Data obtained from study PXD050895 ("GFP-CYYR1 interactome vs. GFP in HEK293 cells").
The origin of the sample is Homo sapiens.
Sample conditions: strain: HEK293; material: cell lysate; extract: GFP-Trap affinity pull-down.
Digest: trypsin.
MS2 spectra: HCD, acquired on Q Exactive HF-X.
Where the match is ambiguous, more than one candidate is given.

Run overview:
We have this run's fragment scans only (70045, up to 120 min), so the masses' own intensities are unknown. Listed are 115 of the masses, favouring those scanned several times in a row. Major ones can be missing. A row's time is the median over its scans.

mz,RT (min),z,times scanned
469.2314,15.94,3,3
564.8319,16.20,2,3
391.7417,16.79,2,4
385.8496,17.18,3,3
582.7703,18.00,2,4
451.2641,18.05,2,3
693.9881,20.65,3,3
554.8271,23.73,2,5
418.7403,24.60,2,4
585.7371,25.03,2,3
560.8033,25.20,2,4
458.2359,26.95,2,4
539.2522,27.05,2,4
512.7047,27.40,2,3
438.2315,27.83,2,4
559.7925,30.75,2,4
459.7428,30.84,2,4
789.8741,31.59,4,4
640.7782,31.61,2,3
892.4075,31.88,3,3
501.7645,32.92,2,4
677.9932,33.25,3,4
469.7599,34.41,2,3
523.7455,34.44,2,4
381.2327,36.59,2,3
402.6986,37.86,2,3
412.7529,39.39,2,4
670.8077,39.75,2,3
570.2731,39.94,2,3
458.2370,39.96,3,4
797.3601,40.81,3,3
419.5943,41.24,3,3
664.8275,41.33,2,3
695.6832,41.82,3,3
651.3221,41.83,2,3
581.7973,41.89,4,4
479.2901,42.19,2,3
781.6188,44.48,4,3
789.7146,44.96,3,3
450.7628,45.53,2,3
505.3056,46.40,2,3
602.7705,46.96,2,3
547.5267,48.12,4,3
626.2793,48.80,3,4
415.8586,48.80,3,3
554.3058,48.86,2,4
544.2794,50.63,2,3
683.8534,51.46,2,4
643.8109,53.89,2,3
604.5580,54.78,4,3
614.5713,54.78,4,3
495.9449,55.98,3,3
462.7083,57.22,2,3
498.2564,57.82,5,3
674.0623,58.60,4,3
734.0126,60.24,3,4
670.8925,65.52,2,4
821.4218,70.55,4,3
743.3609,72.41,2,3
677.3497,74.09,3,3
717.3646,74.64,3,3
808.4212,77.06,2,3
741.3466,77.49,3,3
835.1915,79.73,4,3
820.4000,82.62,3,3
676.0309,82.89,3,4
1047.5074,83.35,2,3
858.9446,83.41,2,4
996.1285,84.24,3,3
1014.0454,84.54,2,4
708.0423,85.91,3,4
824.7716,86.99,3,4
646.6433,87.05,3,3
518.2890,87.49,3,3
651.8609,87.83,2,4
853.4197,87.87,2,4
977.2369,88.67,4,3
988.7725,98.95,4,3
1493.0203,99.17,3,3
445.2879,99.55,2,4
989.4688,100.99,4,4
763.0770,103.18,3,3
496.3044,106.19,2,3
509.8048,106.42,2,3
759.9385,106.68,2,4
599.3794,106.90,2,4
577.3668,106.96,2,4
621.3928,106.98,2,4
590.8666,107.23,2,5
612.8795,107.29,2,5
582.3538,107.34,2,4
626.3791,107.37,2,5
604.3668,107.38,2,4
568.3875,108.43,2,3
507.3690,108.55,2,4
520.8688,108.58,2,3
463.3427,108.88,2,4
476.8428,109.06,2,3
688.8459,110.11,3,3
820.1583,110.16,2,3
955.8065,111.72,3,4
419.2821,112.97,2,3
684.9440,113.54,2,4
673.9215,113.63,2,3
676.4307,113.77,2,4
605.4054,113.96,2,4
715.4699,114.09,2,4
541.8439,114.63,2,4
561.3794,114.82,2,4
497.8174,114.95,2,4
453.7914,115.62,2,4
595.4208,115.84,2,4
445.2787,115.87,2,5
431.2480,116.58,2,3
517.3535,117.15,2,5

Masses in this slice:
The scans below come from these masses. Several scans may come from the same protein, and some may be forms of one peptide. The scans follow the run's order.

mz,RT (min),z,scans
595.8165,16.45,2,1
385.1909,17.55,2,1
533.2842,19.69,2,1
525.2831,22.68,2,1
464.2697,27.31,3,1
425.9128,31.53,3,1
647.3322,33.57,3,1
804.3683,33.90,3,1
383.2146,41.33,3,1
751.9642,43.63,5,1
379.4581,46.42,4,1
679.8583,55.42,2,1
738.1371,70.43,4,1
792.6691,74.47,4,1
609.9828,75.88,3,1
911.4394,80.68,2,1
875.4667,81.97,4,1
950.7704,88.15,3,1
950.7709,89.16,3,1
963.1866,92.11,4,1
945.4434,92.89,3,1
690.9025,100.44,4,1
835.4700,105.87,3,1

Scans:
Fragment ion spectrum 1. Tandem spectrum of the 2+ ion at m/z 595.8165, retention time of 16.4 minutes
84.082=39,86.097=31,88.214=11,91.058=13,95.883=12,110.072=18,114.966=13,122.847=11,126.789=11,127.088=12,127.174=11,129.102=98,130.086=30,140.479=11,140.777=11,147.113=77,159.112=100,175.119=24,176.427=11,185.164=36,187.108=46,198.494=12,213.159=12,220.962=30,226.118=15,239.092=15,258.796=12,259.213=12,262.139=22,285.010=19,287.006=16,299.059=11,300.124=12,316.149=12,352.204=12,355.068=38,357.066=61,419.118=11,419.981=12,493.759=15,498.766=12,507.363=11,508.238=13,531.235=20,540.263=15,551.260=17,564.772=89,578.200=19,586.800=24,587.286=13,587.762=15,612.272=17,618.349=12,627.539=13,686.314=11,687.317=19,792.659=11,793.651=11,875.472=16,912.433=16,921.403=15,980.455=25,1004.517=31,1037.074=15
Ions assigned:
84.082  Imm-K-NH3
86.097  Imm-L/I
129.102  y1-H2O
130.086  y1-NH3
147.113  y1
159.112  a2
187.108  b2
262.139  y2
316.149  b3
493.759  y8-H2O^2+
586.800  precursor-H2O^2+
618.349  y5
875.472  y7
1004.517  y8
Match: SVEEKDLKDK (99%)

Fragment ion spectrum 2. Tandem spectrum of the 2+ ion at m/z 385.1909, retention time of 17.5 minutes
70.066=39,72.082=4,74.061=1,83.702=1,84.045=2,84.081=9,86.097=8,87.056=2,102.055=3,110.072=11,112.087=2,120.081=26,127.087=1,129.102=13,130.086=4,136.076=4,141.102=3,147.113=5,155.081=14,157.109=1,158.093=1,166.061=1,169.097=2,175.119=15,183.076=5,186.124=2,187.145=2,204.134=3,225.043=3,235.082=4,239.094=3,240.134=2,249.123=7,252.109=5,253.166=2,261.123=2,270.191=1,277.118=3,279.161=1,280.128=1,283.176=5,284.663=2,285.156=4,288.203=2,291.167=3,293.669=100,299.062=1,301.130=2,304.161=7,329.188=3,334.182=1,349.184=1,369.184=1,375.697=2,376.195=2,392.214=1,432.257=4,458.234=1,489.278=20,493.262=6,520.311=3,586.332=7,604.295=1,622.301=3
Ions assigned:
74.061  Imm-T
84.045  Imm-E-H2O
84.081  Imm-K-NH3
102.055  Imm-E
120.081  Imm-F
129.102  y1-H2O
130.086  y1-NH3
147.113  y1
186.124  y2-H2O
204.134  y2
249.123  a2
277.118  b2
291.167  y3
392.214  y4
493.262  y5
604.295  y6-H2O
622.301  y6
Match: FETTSGK (99%)

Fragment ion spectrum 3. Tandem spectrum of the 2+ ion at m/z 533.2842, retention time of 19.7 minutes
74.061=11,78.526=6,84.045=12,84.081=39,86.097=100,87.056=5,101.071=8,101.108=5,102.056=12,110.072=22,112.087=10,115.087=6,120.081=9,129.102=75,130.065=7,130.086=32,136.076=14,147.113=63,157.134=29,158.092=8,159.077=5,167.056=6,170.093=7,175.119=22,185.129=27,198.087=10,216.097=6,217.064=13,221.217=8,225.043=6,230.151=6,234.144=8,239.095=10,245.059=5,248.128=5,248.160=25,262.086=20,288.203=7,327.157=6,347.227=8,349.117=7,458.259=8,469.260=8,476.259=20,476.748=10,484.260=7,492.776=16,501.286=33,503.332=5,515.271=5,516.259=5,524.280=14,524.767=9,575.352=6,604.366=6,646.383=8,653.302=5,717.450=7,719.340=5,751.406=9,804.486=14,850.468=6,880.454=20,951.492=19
Ions assigned:
74.061  Imm-T
84.045  Imm-E-H2O
84.081  Imm-K-NH3
86.097  Imm-L/I
87.056  Imm-N
101.108  Imm-K
102.056  Imm-E
129.102  y1-H2O
130.086  y1-NH3
147.113  y1
198.087  b2-CH4SO
230.151  y2-H2O
245.059  b2-NH3
248.160  y2
262.086  b2
347.227  y3
349.117  b3
458.259  y4-H2O
501.286  precursor-CH4SO^2+
524.280  precursor-H2O^2+
524.767  precursor-NH3^2+
604.366  y5
717.450  y6
719.340  b6
804.486  y7
Match: M(+15.99)NSLKEVTK (99%)

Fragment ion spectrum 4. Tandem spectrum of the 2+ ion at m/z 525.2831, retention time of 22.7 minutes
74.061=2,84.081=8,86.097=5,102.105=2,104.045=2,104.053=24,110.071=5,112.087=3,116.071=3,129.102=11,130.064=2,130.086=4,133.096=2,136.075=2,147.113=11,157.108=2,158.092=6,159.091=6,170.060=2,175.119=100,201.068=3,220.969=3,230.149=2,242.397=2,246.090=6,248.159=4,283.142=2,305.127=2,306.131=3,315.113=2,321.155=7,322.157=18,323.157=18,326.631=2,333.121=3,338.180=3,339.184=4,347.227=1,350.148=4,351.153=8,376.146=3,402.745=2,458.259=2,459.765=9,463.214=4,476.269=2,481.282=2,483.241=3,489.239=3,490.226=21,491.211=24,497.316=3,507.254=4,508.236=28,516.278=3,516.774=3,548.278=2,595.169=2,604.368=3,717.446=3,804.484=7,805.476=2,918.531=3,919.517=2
Against scan 3, this peptide measures about 16.00 Da lighter. The peaks in common include that scan's y1, y2, y3, y5, y6 and y7. Shifted by that mass: scan 3's b2 to 246.090, b3 to 333.121.
Ions assigned:
74.061  Imm-T
84.081  Imm-K-NH3
86.097  Imm-L/I
104.053  Imm-M
129.102  y1-H2O
130.086  y1-NH3
147.113  y1
230.149  y2-H2O
246.090  b2
248.159  y2
305.127  a3
315.113  b3-H2O
333.121  b3
347.227  y3
402.745  y7^2+
458.259  y4-H2O
459.765  y8^2+
476.269  y4
516.278  precursor-H2O^2+
516.774  precursor-NH3^2+
604.368  y5
717.446  y6
804.484  y7
918.531  y8
Match: MNSLKEVTK (90%)

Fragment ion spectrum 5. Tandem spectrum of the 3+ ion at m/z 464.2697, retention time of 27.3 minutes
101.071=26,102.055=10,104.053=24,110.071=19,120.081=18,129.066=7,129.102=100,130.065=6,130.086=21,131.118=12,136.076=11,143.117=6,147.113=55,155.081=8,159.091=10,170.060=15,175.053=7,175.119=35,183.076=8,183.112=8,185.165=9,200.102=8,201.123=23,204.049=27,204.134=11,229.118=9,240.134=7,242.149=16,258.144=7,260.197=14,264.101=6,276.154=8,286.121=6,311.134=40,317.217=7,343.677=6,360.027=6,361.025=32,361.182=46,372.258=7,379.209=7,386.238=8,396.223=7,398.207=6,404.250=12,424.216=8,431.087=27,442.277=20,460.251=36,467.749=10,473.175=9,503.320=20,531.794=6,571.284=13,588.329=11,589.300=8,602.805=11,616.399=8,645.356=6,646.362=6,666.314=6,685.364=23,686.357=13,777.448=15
Ions assigned:
102.055  Imm-E
129.102  y1-H2O
130.086  y1-NH3
136.076  Imm-Y
147.113  y1
201.123  a2
229.118  b2
258.144  b5^2+
646.362  y11^2+
777.448  y6
Match: VEASKVPEYIKK (90%)

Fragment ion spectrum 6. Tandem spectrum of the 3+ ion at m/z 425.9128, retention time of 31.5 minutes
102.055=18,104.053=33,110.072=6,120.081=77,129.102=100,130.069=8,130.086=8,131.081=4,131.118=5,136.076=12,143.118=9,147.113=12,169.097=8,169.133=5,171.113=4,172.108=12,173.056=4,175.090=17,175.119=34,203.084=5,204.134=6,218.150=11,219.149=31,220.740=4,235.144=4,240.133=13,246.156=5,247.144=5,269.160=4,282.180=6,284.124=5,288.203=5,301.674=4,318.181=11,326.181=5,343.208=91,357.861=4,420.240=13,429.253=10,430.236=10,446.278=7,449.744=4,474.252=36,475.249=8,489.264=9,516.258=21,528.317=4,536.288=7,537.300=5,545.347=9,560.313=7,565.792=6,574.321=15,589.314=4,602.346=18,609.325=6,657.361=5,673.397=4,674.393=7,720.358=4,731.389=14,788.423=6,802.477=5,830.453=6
Ions assigned:
102.055  Imm-E
104.053  Imm-M
120.081  Imm-F
143.118  int(GL-CO)
169.097  b2-NH3
171.113  int(GL)
172.108  y3^2+
175.119  y1
219.149  int(FV-CO)
246.156  y2
247.144  int(FV)
282.180  b3-NH3
301.674  y5^2+
318.181  int(GLF)
326.181  y3-NH3
343.208  y3
420.240  precursor-NH3^3+
429.253  b4-NH3
446.278  b4
474.252  y4
489.264  y8^2+
528.317  b5-NH3
537.300  y9-NH3^2+
545.347  b5
574.321  y10^2+
602.346  y5
657.361  b6-NH3
674.393  b6
731.389  y6
802.477  b7
830.453  y7
Match: KGLFVEKMPAR (99%)

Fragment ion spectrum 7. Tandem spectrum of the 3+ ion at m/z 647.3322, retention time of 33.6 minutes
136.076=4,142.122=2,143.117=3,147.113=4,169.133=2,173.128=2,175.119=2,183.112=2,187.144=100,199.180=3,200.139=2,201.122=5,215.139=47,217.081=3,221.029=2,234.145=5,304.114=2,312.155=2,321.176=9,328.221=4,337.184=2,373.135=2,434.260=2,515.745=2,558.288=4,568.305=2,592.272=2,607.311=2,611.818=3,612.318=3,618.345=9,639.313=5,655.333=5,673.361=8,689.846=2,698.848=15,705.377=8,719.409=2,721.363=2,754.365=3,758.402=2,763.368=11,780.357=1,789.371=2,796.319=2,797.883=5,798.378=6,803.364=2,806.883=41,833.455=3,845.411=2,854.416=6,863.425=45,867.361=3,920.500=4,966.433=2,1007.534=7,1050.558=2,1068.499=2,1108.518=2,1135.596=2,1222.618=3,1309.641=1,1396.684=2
Ions assigned:
147.113  y1
173.128  int(LS-CO)
183.112  int(LS-H2O)
187.144  a2
201.122  int(LS)
215.139  b2
217.081  int(SE)
234.145  y2
304.114  int(SES)
321.176  y3
328.221  b3
434.260  y4
568.305  y11^2+
611.818  y12^2+
612.318  y12^2+ isotope
618.345  y6
655.333  y13^2+
689.846  y14-H2O^2+
698.848  y14^2+
705.377  y7
754.365  y15-H2O^2+
763.368  y15^2+
797.883  y16-H2O^2+
798.378  y16-NH3^2+
806.883  y16^2+
845.411  b17-NH3^2+
854.416  y17-H2O^2+
863.425  y17^2+
920.500  y9
1007.534  y10
1135.596  y11
1222.618  y12
1309.641  y13
1396.684  y14
Match: TLLSESSSQSSKSPSLSSK (99%)

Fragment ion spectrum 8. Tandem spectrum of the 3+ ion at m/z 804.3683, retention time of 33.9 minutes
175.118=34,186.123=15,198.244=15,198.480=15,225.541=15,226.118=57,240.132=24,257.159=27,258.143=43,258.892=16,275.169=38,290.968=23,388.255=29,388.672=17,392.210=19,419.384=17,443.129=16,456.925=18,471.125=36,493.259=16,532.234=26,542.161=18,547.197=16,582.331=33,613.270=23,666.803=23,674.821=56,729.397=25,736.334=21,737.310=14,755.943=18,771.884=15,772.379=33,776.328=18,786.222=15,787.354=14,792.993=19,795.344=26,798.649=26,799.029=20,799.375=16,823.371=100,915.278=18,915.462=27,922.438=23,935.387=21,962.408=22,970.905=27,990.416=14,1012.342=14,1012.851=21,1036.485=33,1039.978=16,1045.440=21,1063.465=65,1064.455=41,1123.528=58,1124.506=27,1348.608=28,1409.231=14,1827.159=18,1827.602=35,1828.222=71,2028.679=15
Ions assigned:
186.123  y2-H2O
388.672  b6^2+
392.210  y4
493.259  y5
532.234  b8^2+
613.270  b5
674.821  y13^2+
736.334  y7
776.328  b6
823.371  y8
922.438  y9
962.408  b7
1036.485  y10
1045.440  b8-H2O
1063.465  b8
1123.528  y11
1348.608  y13
Match: KMSEHYWTPQSNVSNETSTGK (99%)

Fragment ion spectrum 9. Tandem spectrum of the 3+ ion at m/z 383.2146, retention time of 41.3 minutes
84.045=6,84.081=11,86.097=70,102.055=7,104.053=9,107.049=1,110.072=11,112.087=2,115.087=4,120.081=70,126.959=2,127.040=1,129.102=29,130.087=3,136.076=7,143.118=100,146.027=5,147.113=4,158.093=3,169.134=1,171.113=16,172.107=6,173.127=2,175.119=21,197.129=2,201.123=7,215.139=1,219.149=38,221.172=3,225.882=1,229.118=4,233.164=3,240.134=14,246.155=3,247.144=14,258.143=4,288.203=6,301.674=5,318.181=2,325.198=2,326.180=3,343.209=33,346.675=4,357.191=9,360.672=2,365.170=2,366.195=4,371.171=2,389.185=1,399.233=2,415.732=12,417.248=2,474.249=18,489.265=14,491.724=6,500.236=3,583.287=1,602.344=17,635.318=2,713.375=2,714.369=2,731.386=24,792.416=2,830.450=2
Against scan 6, the neutral mass is about 128.09 Da lighter. The peaks in common include that scan's y3, y3^2+, y4, y5, y5^2+, y6, y7 and y8^2+. Moved by the same mass: that scan's b4 to 318.181 (b3 here), b5 to 417.248 (b4 here).
Ions assigned:
84.045  Imm-E-H2O
84.081  Imm-K-NH3
86.097  Imm-L/I
102.055  Imm-E
104.053  Imm-M
112.087  Imm-R-NH3
120.081  Imm-F
143.118  a2
158.093  y1-NH3
171.113  b2
172.107  y3^2+
175.119  y1
219.149  int(FV-CO)
229.118  y4-NH3^2+
240.134  int(EK-H2O)
246.155  y2
247.144  int(FV)
258.143  int(EK)
301.674  y5^2+
318.181  b3
325.198  y3-H2O
326.180  y3-NH3
343.209  y3
357.191  y6-H2O^2+
366.195  y6^2+
389.185  int(EKM)
415.732  y7^2+
417.248  b4
474.249  y4
489.265  y8^2+
602.344  y5
713.375  y6-H2O
731.386  y6
830.450  y7
Match: GLFVEKMPAR (99%)

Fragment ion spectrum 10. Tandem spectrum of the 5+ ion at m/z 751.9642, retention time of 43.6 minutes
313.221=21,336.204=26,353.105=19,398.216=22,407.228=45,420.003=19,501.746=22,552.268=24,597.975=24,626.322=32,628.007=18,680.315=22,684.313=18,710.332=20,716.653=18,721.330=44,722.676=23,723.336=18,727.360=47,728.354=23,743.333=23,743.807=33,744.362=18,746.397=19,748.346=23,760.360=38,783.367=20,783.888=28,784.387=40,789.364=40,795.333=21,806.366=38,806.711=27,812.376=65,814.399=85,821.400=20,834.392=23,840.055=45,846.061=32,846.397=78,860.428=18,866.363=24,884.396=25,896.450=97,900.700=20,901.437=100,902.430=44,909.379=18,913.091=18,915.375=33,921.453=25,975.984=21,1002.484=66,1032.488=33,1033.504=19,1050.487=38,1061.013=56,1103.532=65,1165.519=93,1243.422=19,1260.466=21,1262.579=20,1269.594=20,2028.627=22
Ions assigned:
398.216  y3
501.746  y9^2+
552.268  y10^2+
626.322  y5
722.676  b21^3+
727.360  y6
760.360  b22^3+
789.364  b23^3+
814.399  y7
884.396  y8-NH3
901.437  y8
1002.484  y9
1103.532  y10
Match: SASMVGTHREDSVSLNGNHSVLSSTVTTSSTDLNHK (90%)

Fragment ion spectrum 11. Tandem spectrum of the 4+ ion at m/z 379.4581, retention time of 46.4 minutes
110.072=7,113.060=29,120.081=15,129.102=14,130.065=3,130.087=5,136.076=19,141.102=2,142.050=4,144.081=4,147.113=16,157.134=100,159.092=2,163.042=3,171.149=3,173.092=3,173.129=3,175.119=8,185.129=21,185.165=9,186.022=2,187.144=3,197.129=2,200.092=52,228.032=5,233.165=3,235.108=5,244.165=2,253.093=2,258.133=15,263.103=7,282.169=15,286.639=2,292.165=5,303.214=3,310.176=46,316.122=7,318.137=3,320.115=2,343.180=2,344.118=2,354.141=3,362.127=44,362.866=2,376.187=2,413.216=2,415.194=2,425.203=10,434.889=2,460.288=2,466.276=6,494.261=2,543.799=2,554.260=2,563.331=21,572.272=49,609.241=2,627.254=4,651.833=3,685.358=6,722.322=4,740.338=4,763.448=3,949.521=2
Ions assigned:
110.072  Imm-H
136.076  Imm-Y
159.092  Imm-W
175.119  y1
185.165  a2
282.169  y4^2+
303.214  y2
362.866  y8^3+
434.889  y10^3+
466.276  y3
543.799  y8^2+
563.331  y4
651.833  y10^2+
763.448  y6
949.521  y7
Match: VLTDHWSIPYKR (99%)

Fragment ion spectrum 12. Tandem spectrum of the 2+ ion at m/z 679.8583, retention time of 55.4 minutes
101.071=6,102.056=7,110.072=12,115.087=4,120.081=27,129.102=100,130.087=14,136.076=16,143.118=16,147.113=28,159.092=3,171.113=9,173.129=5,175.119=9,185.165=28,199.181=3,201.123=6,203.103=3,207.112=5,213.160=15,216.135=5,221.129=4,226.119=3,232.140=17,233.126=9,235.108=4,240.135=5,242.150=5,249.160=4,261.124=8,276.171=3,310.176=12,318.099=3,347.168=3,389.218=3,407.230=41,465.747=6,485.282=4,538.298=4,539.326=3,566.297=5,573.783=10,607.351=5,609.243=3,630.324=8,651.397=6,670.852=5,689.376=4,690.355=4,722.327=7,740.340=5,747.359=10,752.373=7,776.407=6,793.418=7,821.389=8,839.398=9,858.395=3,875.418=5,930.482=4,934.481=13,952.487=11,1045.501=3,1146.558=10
Compared with scan 11, the neutral mass is about 156.10 Da lighter. Moved by the same mass: that scan's y2 to 147.113 (y1 here), y3 to 310.176 (y2 here), y4 to 407.230 (y3 here), y6 to 607.351 (y5 here), y7 to 793.418 (y6 here).
Ions assigned:
110.072  Imm-H
129.102  y1-H2O
130.087  y1-NH3
136.076  Imm-Y
147.113  y1
159.092  Imm-W
173.129  int(SI-CO)
185.165  a2
201.123  int(SI)
213.160  b2
233.126  int(PY-CO)
261.124  int(PY)
310.176  y2
389.218  y3-H2O
407.230  y3
465.747  y7^2+
538.298  a5
566.297  b5
573.783  y9^2+
607.351  y5
630.324  y10^2+
670.852  precursor-H2O^2+
752.373  b6
776.407  y6-NH3
793.418  y6
821.389  b7-H2O
839.398  b7
930.482  y7
934.481  b8-H2O
952.487  b8
1045.501  y8
1146.558  y9
Match: VLTDHWSIPYK (99%)

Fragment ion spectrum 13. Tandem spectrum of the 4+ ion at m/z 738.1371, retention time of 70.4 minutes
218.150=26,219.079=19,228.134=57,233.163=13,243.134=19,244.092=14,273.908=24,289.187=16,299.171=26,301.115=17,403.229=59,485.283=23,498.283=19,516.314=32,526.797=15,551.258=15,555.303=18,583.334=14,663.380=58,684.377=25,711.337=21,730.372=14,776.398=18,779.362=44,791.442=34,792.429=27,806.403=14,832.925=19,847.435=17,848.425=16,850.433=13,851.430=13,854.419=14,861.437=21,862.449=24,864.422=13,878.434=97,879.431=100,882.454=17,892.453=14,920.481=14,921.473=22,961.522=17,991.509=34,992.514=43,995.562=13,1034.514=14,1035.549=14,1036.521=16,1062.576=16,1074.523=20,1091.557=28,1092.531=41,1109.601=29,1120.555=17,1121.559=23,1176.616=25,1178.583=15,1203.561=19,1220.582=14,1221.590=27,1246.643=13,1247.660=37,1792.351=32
Ions assigned:
498.283  y9^2+
526.797  y10^2+
555.303  y11^2+
583.334  y5
684.377  y6
854.419  y25^3+
861.437  y18-NH3^2+
864.422  b16^2+
995.562  y9
1035.549  y10-NH3
1109.601  y11
Match: KFIADCYTRLEAASSALGGPTLTHAVTR (90%)
Likely interfering peptide: LGEHNIDVLEGNEQFINAAK, 3+, precursor 737.71. Ions: y2 218.150, y3 289.187, y4 403.229, y5 516.314, b5 551.258, y6 663.380, b7 779.362, y7 791.442, b8 878.434, y8 920.481, b10 1120.555, y11 1220.582

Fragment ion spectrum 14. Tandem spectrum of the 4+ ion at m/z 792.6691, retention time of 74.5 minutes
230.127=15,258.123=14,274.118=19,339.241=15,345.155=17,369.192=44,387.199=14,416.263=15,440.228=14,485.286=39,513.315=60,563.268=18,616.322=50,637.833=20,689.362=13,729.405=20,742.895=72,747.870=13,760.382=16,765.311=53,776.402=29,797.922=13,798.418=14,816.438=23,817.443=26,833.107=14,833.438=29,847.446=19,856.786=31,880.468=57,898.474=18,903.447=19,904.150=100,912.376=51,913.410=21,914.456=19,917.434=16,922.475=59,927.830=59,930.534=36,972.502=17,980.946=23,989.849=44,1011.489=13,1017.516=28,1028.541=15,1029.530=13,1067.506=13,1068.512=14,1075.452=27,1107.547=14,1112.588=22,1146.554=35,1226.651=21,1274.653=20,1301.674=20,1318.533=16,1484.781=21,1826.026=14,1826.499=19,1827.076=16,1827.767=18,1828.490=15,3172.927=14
Ions assigned:
230.127  int(WA-CO)
258.123  int(WA)
274.118  int(SW)
339.241  int(PIK)
345.155  int(SWA)
369.192  b3-H2O
387.199  b3
416.263  y4
440.228  b4-H2O
513.315  y5
616.322  y6
637.833  y12^2+
729.405  y7
742.895  y14^2+
797.922  y15-H2O^2+
798.418  y8-H2O
816.438  y8
833.107  y24^3+
833.438  b17-H2O^2+
856.786  y25^3+
880.468  y26^3+
904.150  y27^3+
922.475  y18^2+
927.830  y28^3+
989.849  y29^3+
1017.516  y10
1028.541  y20^2+
1112.588  b11
1146.554  y11
1274.653  y12
1484.781  y14
Match: LSWAAAAGRLDLVGSSQPIKESNSLCPAGIR (99%)

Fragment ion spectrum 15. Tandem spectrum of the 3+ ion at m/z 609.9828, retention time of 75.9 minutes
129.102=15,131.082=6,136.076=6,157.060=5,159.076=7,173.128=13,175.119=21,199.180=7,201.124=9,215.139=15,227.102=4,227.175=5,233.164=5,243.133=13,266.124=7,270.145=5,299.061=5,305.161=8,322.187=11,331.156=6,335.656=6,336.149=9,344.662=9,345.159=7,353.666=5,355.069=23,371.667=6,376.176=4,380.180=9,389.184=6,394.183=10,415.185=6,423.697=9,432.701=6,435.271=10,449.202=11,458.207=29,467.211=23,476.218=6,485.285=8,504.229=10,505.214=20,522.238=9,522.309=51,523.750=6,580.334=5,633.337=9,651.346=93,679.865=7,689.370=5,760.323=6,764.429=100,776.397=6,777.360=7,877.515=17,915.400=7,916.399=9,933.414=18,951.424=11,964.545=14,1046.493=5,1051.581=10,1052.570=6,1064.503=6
Ions assigned:
131.082  int(SA-CO)
159.076  int(SA)
173.128  int(SI-CO)
175.119  y1
199.180  int(IL-CO)
201.124  int(SI)
215.139  int(LE-CO)
227.175  int(IL)
243.133  int(LE)
266.124  int(QH)
305.161  y2-NH3
322.187  y2
344.662  b6-H2O^2+
345.159  b6-NH3^2+
353.666  b6^2+
376.176  b3-H2O
380.180  b7-H2O^2+
389.184  b7^2+
394.183  b3
423.697  b8-H2O^2+
432.701  b8^2+
435.271  y3
467.211  b9-H2O^2+
476.218  b9^2+
504.229  b4-H2O
505.214  b4-NH3
522.238  b4
522.309  y4
523.750  b10-H2O^2+
633.337  y5-H2O
651.346  y5
764.429  y6
777.360  b7
877.515  y7
933.414  b9-H2O
951.424  b9
964.545  y8
1046.493  b10-H2O
1051.581  y9
1064.503  b10
Match: QQHQPSASSILESLFR (99%)

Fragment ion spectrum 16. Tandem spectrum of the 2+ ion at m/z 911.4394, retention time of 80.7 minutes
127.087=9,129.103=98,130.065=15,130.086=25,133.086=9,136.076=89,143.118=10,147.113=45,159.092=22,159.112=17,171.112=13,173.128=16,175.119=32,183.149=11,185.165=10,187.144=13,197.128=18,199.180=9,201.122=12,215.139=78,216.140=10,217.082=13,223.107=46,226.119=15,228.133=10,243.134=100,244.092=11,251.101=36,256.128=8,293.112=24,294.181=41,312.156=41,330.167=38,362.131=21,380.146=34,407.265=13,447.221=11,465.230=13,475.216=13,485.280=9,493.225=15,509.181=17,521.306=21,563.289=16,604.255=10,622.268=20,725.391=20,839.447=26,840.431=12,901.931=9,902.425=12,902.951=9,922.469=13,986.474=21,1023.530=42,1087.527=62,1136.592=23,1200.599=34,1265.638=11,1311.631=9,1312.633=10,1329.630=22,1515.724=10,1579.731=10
Ions assigned:
129.103  y1-H2O
130.086  y1-NH3
136.076  Imm-Y
147.113  y1
215.139  a2
217.082  int(ES)
223.107  int(SY-CO)
228.133  int(NL)
243.134  b2
251.101  int(SY)
293.112  int(YE)
294.181  y2
312.156  b3-H2O
330.167  b3
362.131  int(ESY-H2O)
380.146  int(ESY)
407.265  y3
465.230  a4
475.216  b4-H2O
493.225  b4
521.306  y4
604.255  b5-H2O
622.268  b5
725.391  y6
839.447  y7
902.425  precursor-H2O^2+
922.469  y8-CH4SO
986.474  y8
1023.530  y9-CH4SO
1087.527  y9
1200.599  y10
1311.631  y11-H2O
1312.633  y11-NH3
1329.630  y11
1579.731  y13
Match: LESYEITM(+15.99)NGFNLFK (99%)

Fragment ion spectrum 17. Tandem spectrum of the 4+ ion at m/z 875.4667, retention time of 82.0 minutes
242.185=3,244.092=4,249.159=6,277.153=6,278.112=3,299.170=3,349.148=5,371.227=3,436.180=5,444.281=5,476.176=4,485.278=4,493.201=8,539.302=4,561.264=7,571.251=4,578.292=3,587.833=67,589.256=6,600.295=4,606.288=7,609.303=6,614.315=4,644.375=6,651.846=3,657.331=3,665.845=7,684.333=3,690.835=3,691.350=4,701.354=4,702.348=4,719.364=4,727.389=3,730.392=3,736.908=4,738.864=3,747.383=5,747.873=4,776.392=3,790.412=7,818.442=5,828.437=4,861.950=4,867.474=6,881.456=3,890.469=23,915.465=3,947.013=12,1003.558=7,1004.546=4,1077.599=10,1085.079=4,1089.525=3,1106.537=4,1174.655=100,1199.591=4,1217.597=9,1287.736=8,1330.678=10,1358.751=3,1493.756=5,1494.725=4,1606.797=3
Ions assigned:
242.185  b2
244.092  int(NE)
249.159  int(LY-CO)
277.153  int(LY)
278.112  int(YN)
299.170  int(NAL)
349.148  int(YNA)
371.227  b3
436.180  int(SYNA)
539.302  y9^2+
587.833  y10^2+
600.295  b11-H2O^2+
609.303  b11^2+
644.375  y11^2+
657.331  b12-NH3^2+
665.845  b12^2+
727.389  b6
736.908  y13^2+
738.864  b13-NH3^2+
747.383  b13^2+
818.442  y14^2+
828.437  b7
861.950  y15^2+
867.474  y7
881.456  y16-H2O^2+
890.469  y16^2+
915.465  b8
947.013  y17^2+
1003.558  y18^2+
1077.599  y9
1085.079  y19^2+
1089.525  b10
1174.655  y10
1199.591  b11-H2O
1217.597  b11
1287.736  y11
1330.678  b12
1493.756  b13
Match: IKEINETSSSQLYLLGSYNALPPLHEALLER (99%)

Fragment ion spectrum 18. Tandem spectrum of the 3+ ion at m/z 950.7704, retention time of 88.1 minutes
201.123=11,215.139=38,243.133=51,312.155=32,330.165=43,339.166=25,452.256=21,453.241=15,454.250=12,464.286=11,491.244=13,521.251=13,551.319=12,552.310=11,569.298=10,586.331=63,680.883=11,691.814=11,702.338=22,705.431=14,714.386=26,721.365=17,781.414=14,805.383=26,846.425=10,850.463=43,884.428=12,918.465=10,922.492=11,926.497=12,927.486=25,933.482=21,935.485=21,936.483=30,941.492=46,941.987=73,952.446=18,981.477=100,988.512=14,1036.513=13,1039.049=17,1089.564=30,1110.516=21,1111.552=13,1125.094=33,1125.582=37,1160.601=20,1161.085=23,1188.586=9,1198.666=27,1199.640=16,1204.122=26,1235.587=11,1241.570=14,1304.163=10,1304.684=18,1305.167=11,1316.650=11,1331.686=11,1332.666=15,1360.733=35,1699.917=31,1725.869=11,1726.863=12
Ions assigned:
491.244  y9^2+
521.251  y5
691.814  b10^2+
721.365  y7
805.383  b6
884.428  y8
952.446  b7
981.477  y9
1110.516  y10
1235.587  b9
1241.570  y11
Match: YDEQIRFPWM(+15.99)LNMEPYTVSGMAR (90%)

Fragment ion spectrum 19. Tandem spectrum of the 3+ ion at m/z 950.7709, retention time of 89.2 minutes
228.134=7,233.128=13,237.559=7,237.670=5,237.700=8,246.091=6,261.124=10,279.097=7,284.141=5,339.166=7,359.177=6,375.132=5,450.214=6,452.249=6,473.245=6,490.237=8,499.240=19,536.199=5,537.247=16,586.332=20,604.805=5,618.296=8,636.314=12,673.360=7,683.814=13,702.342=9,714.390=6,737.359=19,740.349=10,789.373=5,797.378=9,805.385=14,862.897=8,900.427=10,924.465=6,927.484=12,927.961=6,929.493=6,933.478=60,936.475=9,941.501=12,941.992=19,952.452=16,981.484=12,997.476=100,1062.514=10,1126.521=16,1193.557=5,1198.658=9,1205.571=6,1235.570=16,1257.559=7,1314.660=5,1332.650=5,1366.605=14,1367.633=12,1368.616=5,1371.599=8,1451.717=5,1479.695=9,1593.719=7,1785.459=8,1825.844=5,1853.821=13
The same precursor as scan 18. A modification may sit on another residue here, which would move the fragments between the two sites. Recurring here: that scan's b6, b7 and b9.
Ions assigned:
228.134  int(LN)
233.128  int(PY-CO)
246.091  int(NM)
261.124  int(PY)
279.097  b2
284.141  int(PW)
359.177  int(MLN)
375.132  int(NME)
450.214  y4
473.245  y5-CH4SO
490.237  y9-H2O^2+
499.240  y9^2+
536.199  b4
537.247  y5
618.296  b9^2+
636.314  y6
673.360  y7-CH4SO
683.814  b10^2+
737.359  y7
740.349  b11^2+
797.378  b12^2+
805.385  b6
862.897  b13^2+
900.427  y8
933.478  y9-CH4SO
952.452  b7
997.476  y9
1062.514  y10-CH4SO
1126.521  y10
1193.557  y11-CH4SO
1235.570  b9
1257.559  y11
1366.605  b10
1371.599  y12
1451.717  a11
1479.695  b11
1825.844  a14
1853.821  b14
Match: YDEQIRFPWMLNMEPYTVSGM(+15.99)AR (99%)

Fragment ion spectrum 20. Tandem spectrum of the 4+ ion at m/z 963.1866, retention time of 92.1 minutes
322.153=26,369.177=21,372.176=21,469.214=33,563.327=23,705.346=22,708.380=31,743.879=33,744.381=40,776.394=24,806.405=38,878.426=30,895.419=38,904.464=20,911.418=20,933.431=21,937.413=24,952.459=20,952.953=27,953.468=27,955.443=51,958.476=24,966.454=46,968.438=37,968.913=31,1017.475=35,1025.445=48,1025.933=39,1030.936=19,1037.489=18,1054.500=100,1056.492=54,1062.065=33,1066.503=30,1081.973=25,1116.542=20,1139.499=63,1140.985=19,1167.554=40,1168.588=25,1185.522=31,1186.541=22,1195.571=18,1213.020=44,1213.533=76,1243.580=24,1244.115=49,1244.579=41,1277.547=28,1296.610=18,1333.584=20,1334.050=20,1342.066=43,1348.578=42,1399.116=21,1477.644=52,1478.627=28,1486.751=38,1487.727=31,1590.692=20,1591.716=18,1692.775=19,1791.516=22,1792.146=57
Ions assigned:
322.153  a2
372.176  int(IEE)
469.214  b7-H2O^2+
563.327  y4
806.405  y7
937.413  b7-H2O
953.468  y8
955.443  b7
968.438  y16^2+
1025.445  y17^2+
1037.489  b8-NH3
1054.500  b8
1056.492  y9
1081.973  y18^2+
1139.499  y19^2+
1167.554  y29^3+
1185.522  y10
1213.020  y20^2+
1277.547  y21^2+
1296.610  b10
1333.584  y22-NH3^2+
1342.066  y22^2+
1348.578  y11
1477.644  y12
1590.692  y13
Match: WYKFNDTVIEEFDLNDETLEYECFGGEYRPK (99%)

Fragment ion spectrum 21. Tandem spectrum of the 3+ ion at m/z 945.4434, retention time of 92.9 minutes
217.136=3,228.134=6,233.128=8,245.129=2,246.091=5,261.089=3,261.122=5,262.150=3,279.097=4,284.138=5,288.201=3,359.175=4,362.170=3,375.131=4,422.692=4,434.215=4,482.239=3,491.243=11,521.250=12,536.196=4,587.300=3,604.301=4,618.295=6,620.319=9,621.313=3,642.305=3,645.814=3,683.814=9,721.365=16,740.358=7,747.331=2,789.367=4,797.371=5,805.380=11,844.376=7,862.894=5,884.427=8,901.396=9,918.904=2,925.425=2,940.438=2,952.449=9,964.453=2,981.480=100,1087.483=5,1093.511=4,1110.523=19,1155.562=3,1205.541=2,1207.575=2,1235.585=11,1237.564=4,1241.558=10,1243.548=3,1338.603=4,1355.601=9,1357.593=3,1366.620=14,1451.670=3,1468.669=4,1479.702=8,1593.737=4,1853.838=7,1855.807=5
Compared with scan 18, this peptide measures about 15.98 Da lighter. Shared peaks include that scan's b9, y5, y7, y8, y9, y9^2+, y10 and y11. Shifted by that mass, divided by the ion's charge: scan 18's b10^2+ to 683.814.
Ions assigned:
228.134  int(LN)
233.128  int(PY-CO)
245.129  int(FP)
246.091  int(NM)
261.089  b2-H2O
261.122  int(PY)
279.097  b2
284.138  int(PW)
359.175  int(MLN)
362.170  int(PYT)
375.131  int(NME)
434.215  y4
482.239  y9-H2O^2+
491.243  y9^2+
521.250  y5
536.196  b4
618.295  b9^2+
620.319  y6
642.305  int(PWMLN)
683.814  b10^2+
721.365  y7
740.358  b11^2+
797.371  b12^2+
805.380  b6
862.894  b13^2+
884.427  y8
918.904  b14-NH3^2+
952.449  b7
964.453  y9-NH3
981.480  y9
1093.511  y18^2+
1110.523  y10
1235.585  b9
1241.558  y11
1355.601  y12
1366.620  b10
1451.670  y13-NH3
1468.669  y13
1479.702  b11
1593.737  b12
1853.838  b14
Match: YDEQIRFPWMLNMEPYTVSGMAR (99%)

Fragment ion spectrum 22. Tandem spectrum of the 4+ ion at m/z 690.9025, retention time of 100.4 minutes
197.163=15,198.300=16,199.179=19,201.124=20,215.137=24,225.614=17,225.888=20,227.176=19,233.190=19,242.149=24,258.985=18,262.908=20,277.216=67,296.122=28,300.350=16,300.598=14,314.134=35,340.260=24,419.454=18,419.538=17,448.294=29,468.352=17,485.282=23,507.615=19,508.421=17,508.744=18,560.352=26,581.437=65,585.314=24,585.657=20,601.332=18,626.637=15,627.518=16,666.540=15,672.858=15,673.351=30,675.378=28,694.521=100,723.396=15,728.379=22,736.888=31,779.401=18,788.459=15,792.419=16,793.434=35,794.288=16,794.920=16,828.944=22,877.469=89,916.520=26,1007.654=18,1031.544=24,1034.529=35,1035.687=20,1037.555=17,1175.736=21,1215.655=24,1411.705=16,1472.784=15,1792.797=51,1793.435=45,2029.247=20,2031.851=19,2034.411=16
Ions assigned:
296.122  int(PTD-H2O)
314.134  int(PTD)
340.260  int(LLL)
468.352  b4
560.352  y5
581.437  b5
585.314  y16^3+
672.858  y12^2+
675.378  y6
694.521  b6
728.379  y13-NH3^2+
736.888  y13^2+
788.459  y7
793.434  y14^2+
828.944  y15^2+
877.469  y16^2+
916.520  y8
1007.654  b9
1031.544  y9
1175.736  b11
1215.655  y11
1472.784  y13
Match: KLLLLIPTDPAIQEALDQLDSLGRK (99%)

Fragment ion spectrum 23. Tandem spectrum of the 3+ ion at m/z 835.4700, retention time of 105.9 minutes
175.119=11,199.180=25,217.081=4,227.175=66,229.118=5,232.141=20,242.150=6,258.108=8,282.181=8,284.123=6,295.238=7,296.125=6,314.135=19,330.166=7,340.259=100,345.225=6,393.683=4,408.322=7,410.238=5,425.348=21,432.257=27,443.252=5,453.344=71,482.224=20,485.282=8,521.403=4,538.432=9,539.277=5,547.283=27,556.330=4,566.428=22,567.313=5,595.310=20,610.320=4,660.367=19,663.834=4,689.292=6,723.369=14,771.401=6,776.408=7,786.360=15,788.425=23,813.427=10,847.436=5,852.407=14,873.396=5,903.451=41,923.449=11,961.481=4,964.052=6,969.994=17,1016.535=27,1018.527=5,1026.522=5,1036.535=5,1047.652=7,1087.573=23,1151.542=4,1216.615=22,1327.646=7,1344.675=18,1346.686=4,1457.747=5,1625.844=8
Ions assigned:
175.119  y1
199.180  a2
217.081  int(TD)
227.175  b2
229.118  int(LD)
232.141  y2
242.150  int(IQ)
258.108  int(QE)
282.181  int(PAI)
284.123  int(DPA)
296.125  int(PTD-H2O)
314.135  int(PTD)
340.259  b3
345.225  y3
410.238  int(PAIQ)
425.348  a4
432.257  y4
453.344  b4
482.224  int(PTDPA)
538.432  a5
547.283  y5
566.428  b5
595.310  int(PTDPAI)
610.320  int(PAIQEA)
660.367  y6
663.834  y12-H2O^2+
771.401  y7-NH3
788.425  y7
813.427  y15^2+
903.451  y8
961.481  y18-NH3^2+
969.994  y18^2+
1016.535  y9
1047.652  b10
1087.573  y10
1216.615  y11
1327.646  y12-NH3
1344.675  y12
1457.747  y13
1625.844  y15
Match: LLLLIPTDPAIQEALDQLDSLGR (99%)

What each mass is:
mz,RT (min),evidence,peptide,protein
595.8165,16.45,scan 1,SVEEKDLKDK,USP24
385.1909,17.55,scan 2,FETTSGK,USP24
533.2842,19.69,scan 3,M(+15.99)NSLKEVTK,USP24
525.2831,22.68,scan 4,MNSLKEVTK,USP24
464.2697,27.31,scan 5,VEASKVPEYIKK,PHF10
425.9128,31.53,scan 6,KGLFVEKMPAR,USP24
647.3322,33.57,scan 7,TLLSESSSQSSKSPSLSSK,USP24
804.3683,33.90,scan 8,KMSEHYWTPQSNVSNETSTGK,USP24
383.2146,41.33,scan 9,GLFVEKMPAR,USP24
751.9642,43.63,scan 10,SASMVGTHREDSVSLNGNHSVLSSTVTTSSTDLNHK,TCF12
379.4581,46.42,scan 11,VLTDHWSIPYKR,USP24
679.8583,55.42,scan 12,VLTDHWSIPYK,USP24
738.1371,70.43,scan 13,KFIADCYTRLEAASSALGGPTLTHAVTR,USP24
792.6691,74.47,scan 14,LSWAAAAGRLDLVGSSQPIKESNSLCPAGIR,USP24
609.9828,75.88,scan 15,QQHQPSASSILESLFR,USP24
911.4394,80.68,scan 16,LESYEITM(+15.99)NGFNLFK,USP24
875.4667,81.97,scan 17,IKEINETSSSQLYLLGSYNALPPLHEALLER,THNSL1
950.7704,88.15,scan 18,YDEQIRFPWM(+15.99)LNMEPYTVSGMAR,USP24
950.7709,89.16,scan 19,YDEQIRFPWMLNMEPYTVSGM(+15.99)AR,USP24
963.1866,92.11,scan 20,WYKFNDTVIEEFDLNDETLEYECFGGEYRPK,USP24
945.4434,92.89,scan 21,YDEQIRFPWMLNMEPYTVSGMAR,USP24
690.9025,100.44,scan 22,KLLLLIPTDPAIQEALDQLDSLGRK,USP24
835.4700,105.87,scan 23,LLLLIPTDPAIQEALDQLDSLGR,USP24

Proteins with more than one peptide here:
- Scans 1, 2, 3, 4, 6, 7, 8, 9, 11, 12, 13, 14, 15, 16, 18, 19, 20, 21, 22 and 23: 17 peptides of Ubiquitin carboxyl-terminal hydrolase 24 (USP24, Q9UPU5). These scans cover residues 135-146, 347-356, 404-412, 544-550, 779-793, 868-895, 1103-1127, 1129-1163, 1337-1367, 1900-1922, 1986-2016, 2105-2115 and 2534-2554 of its 2620 residues.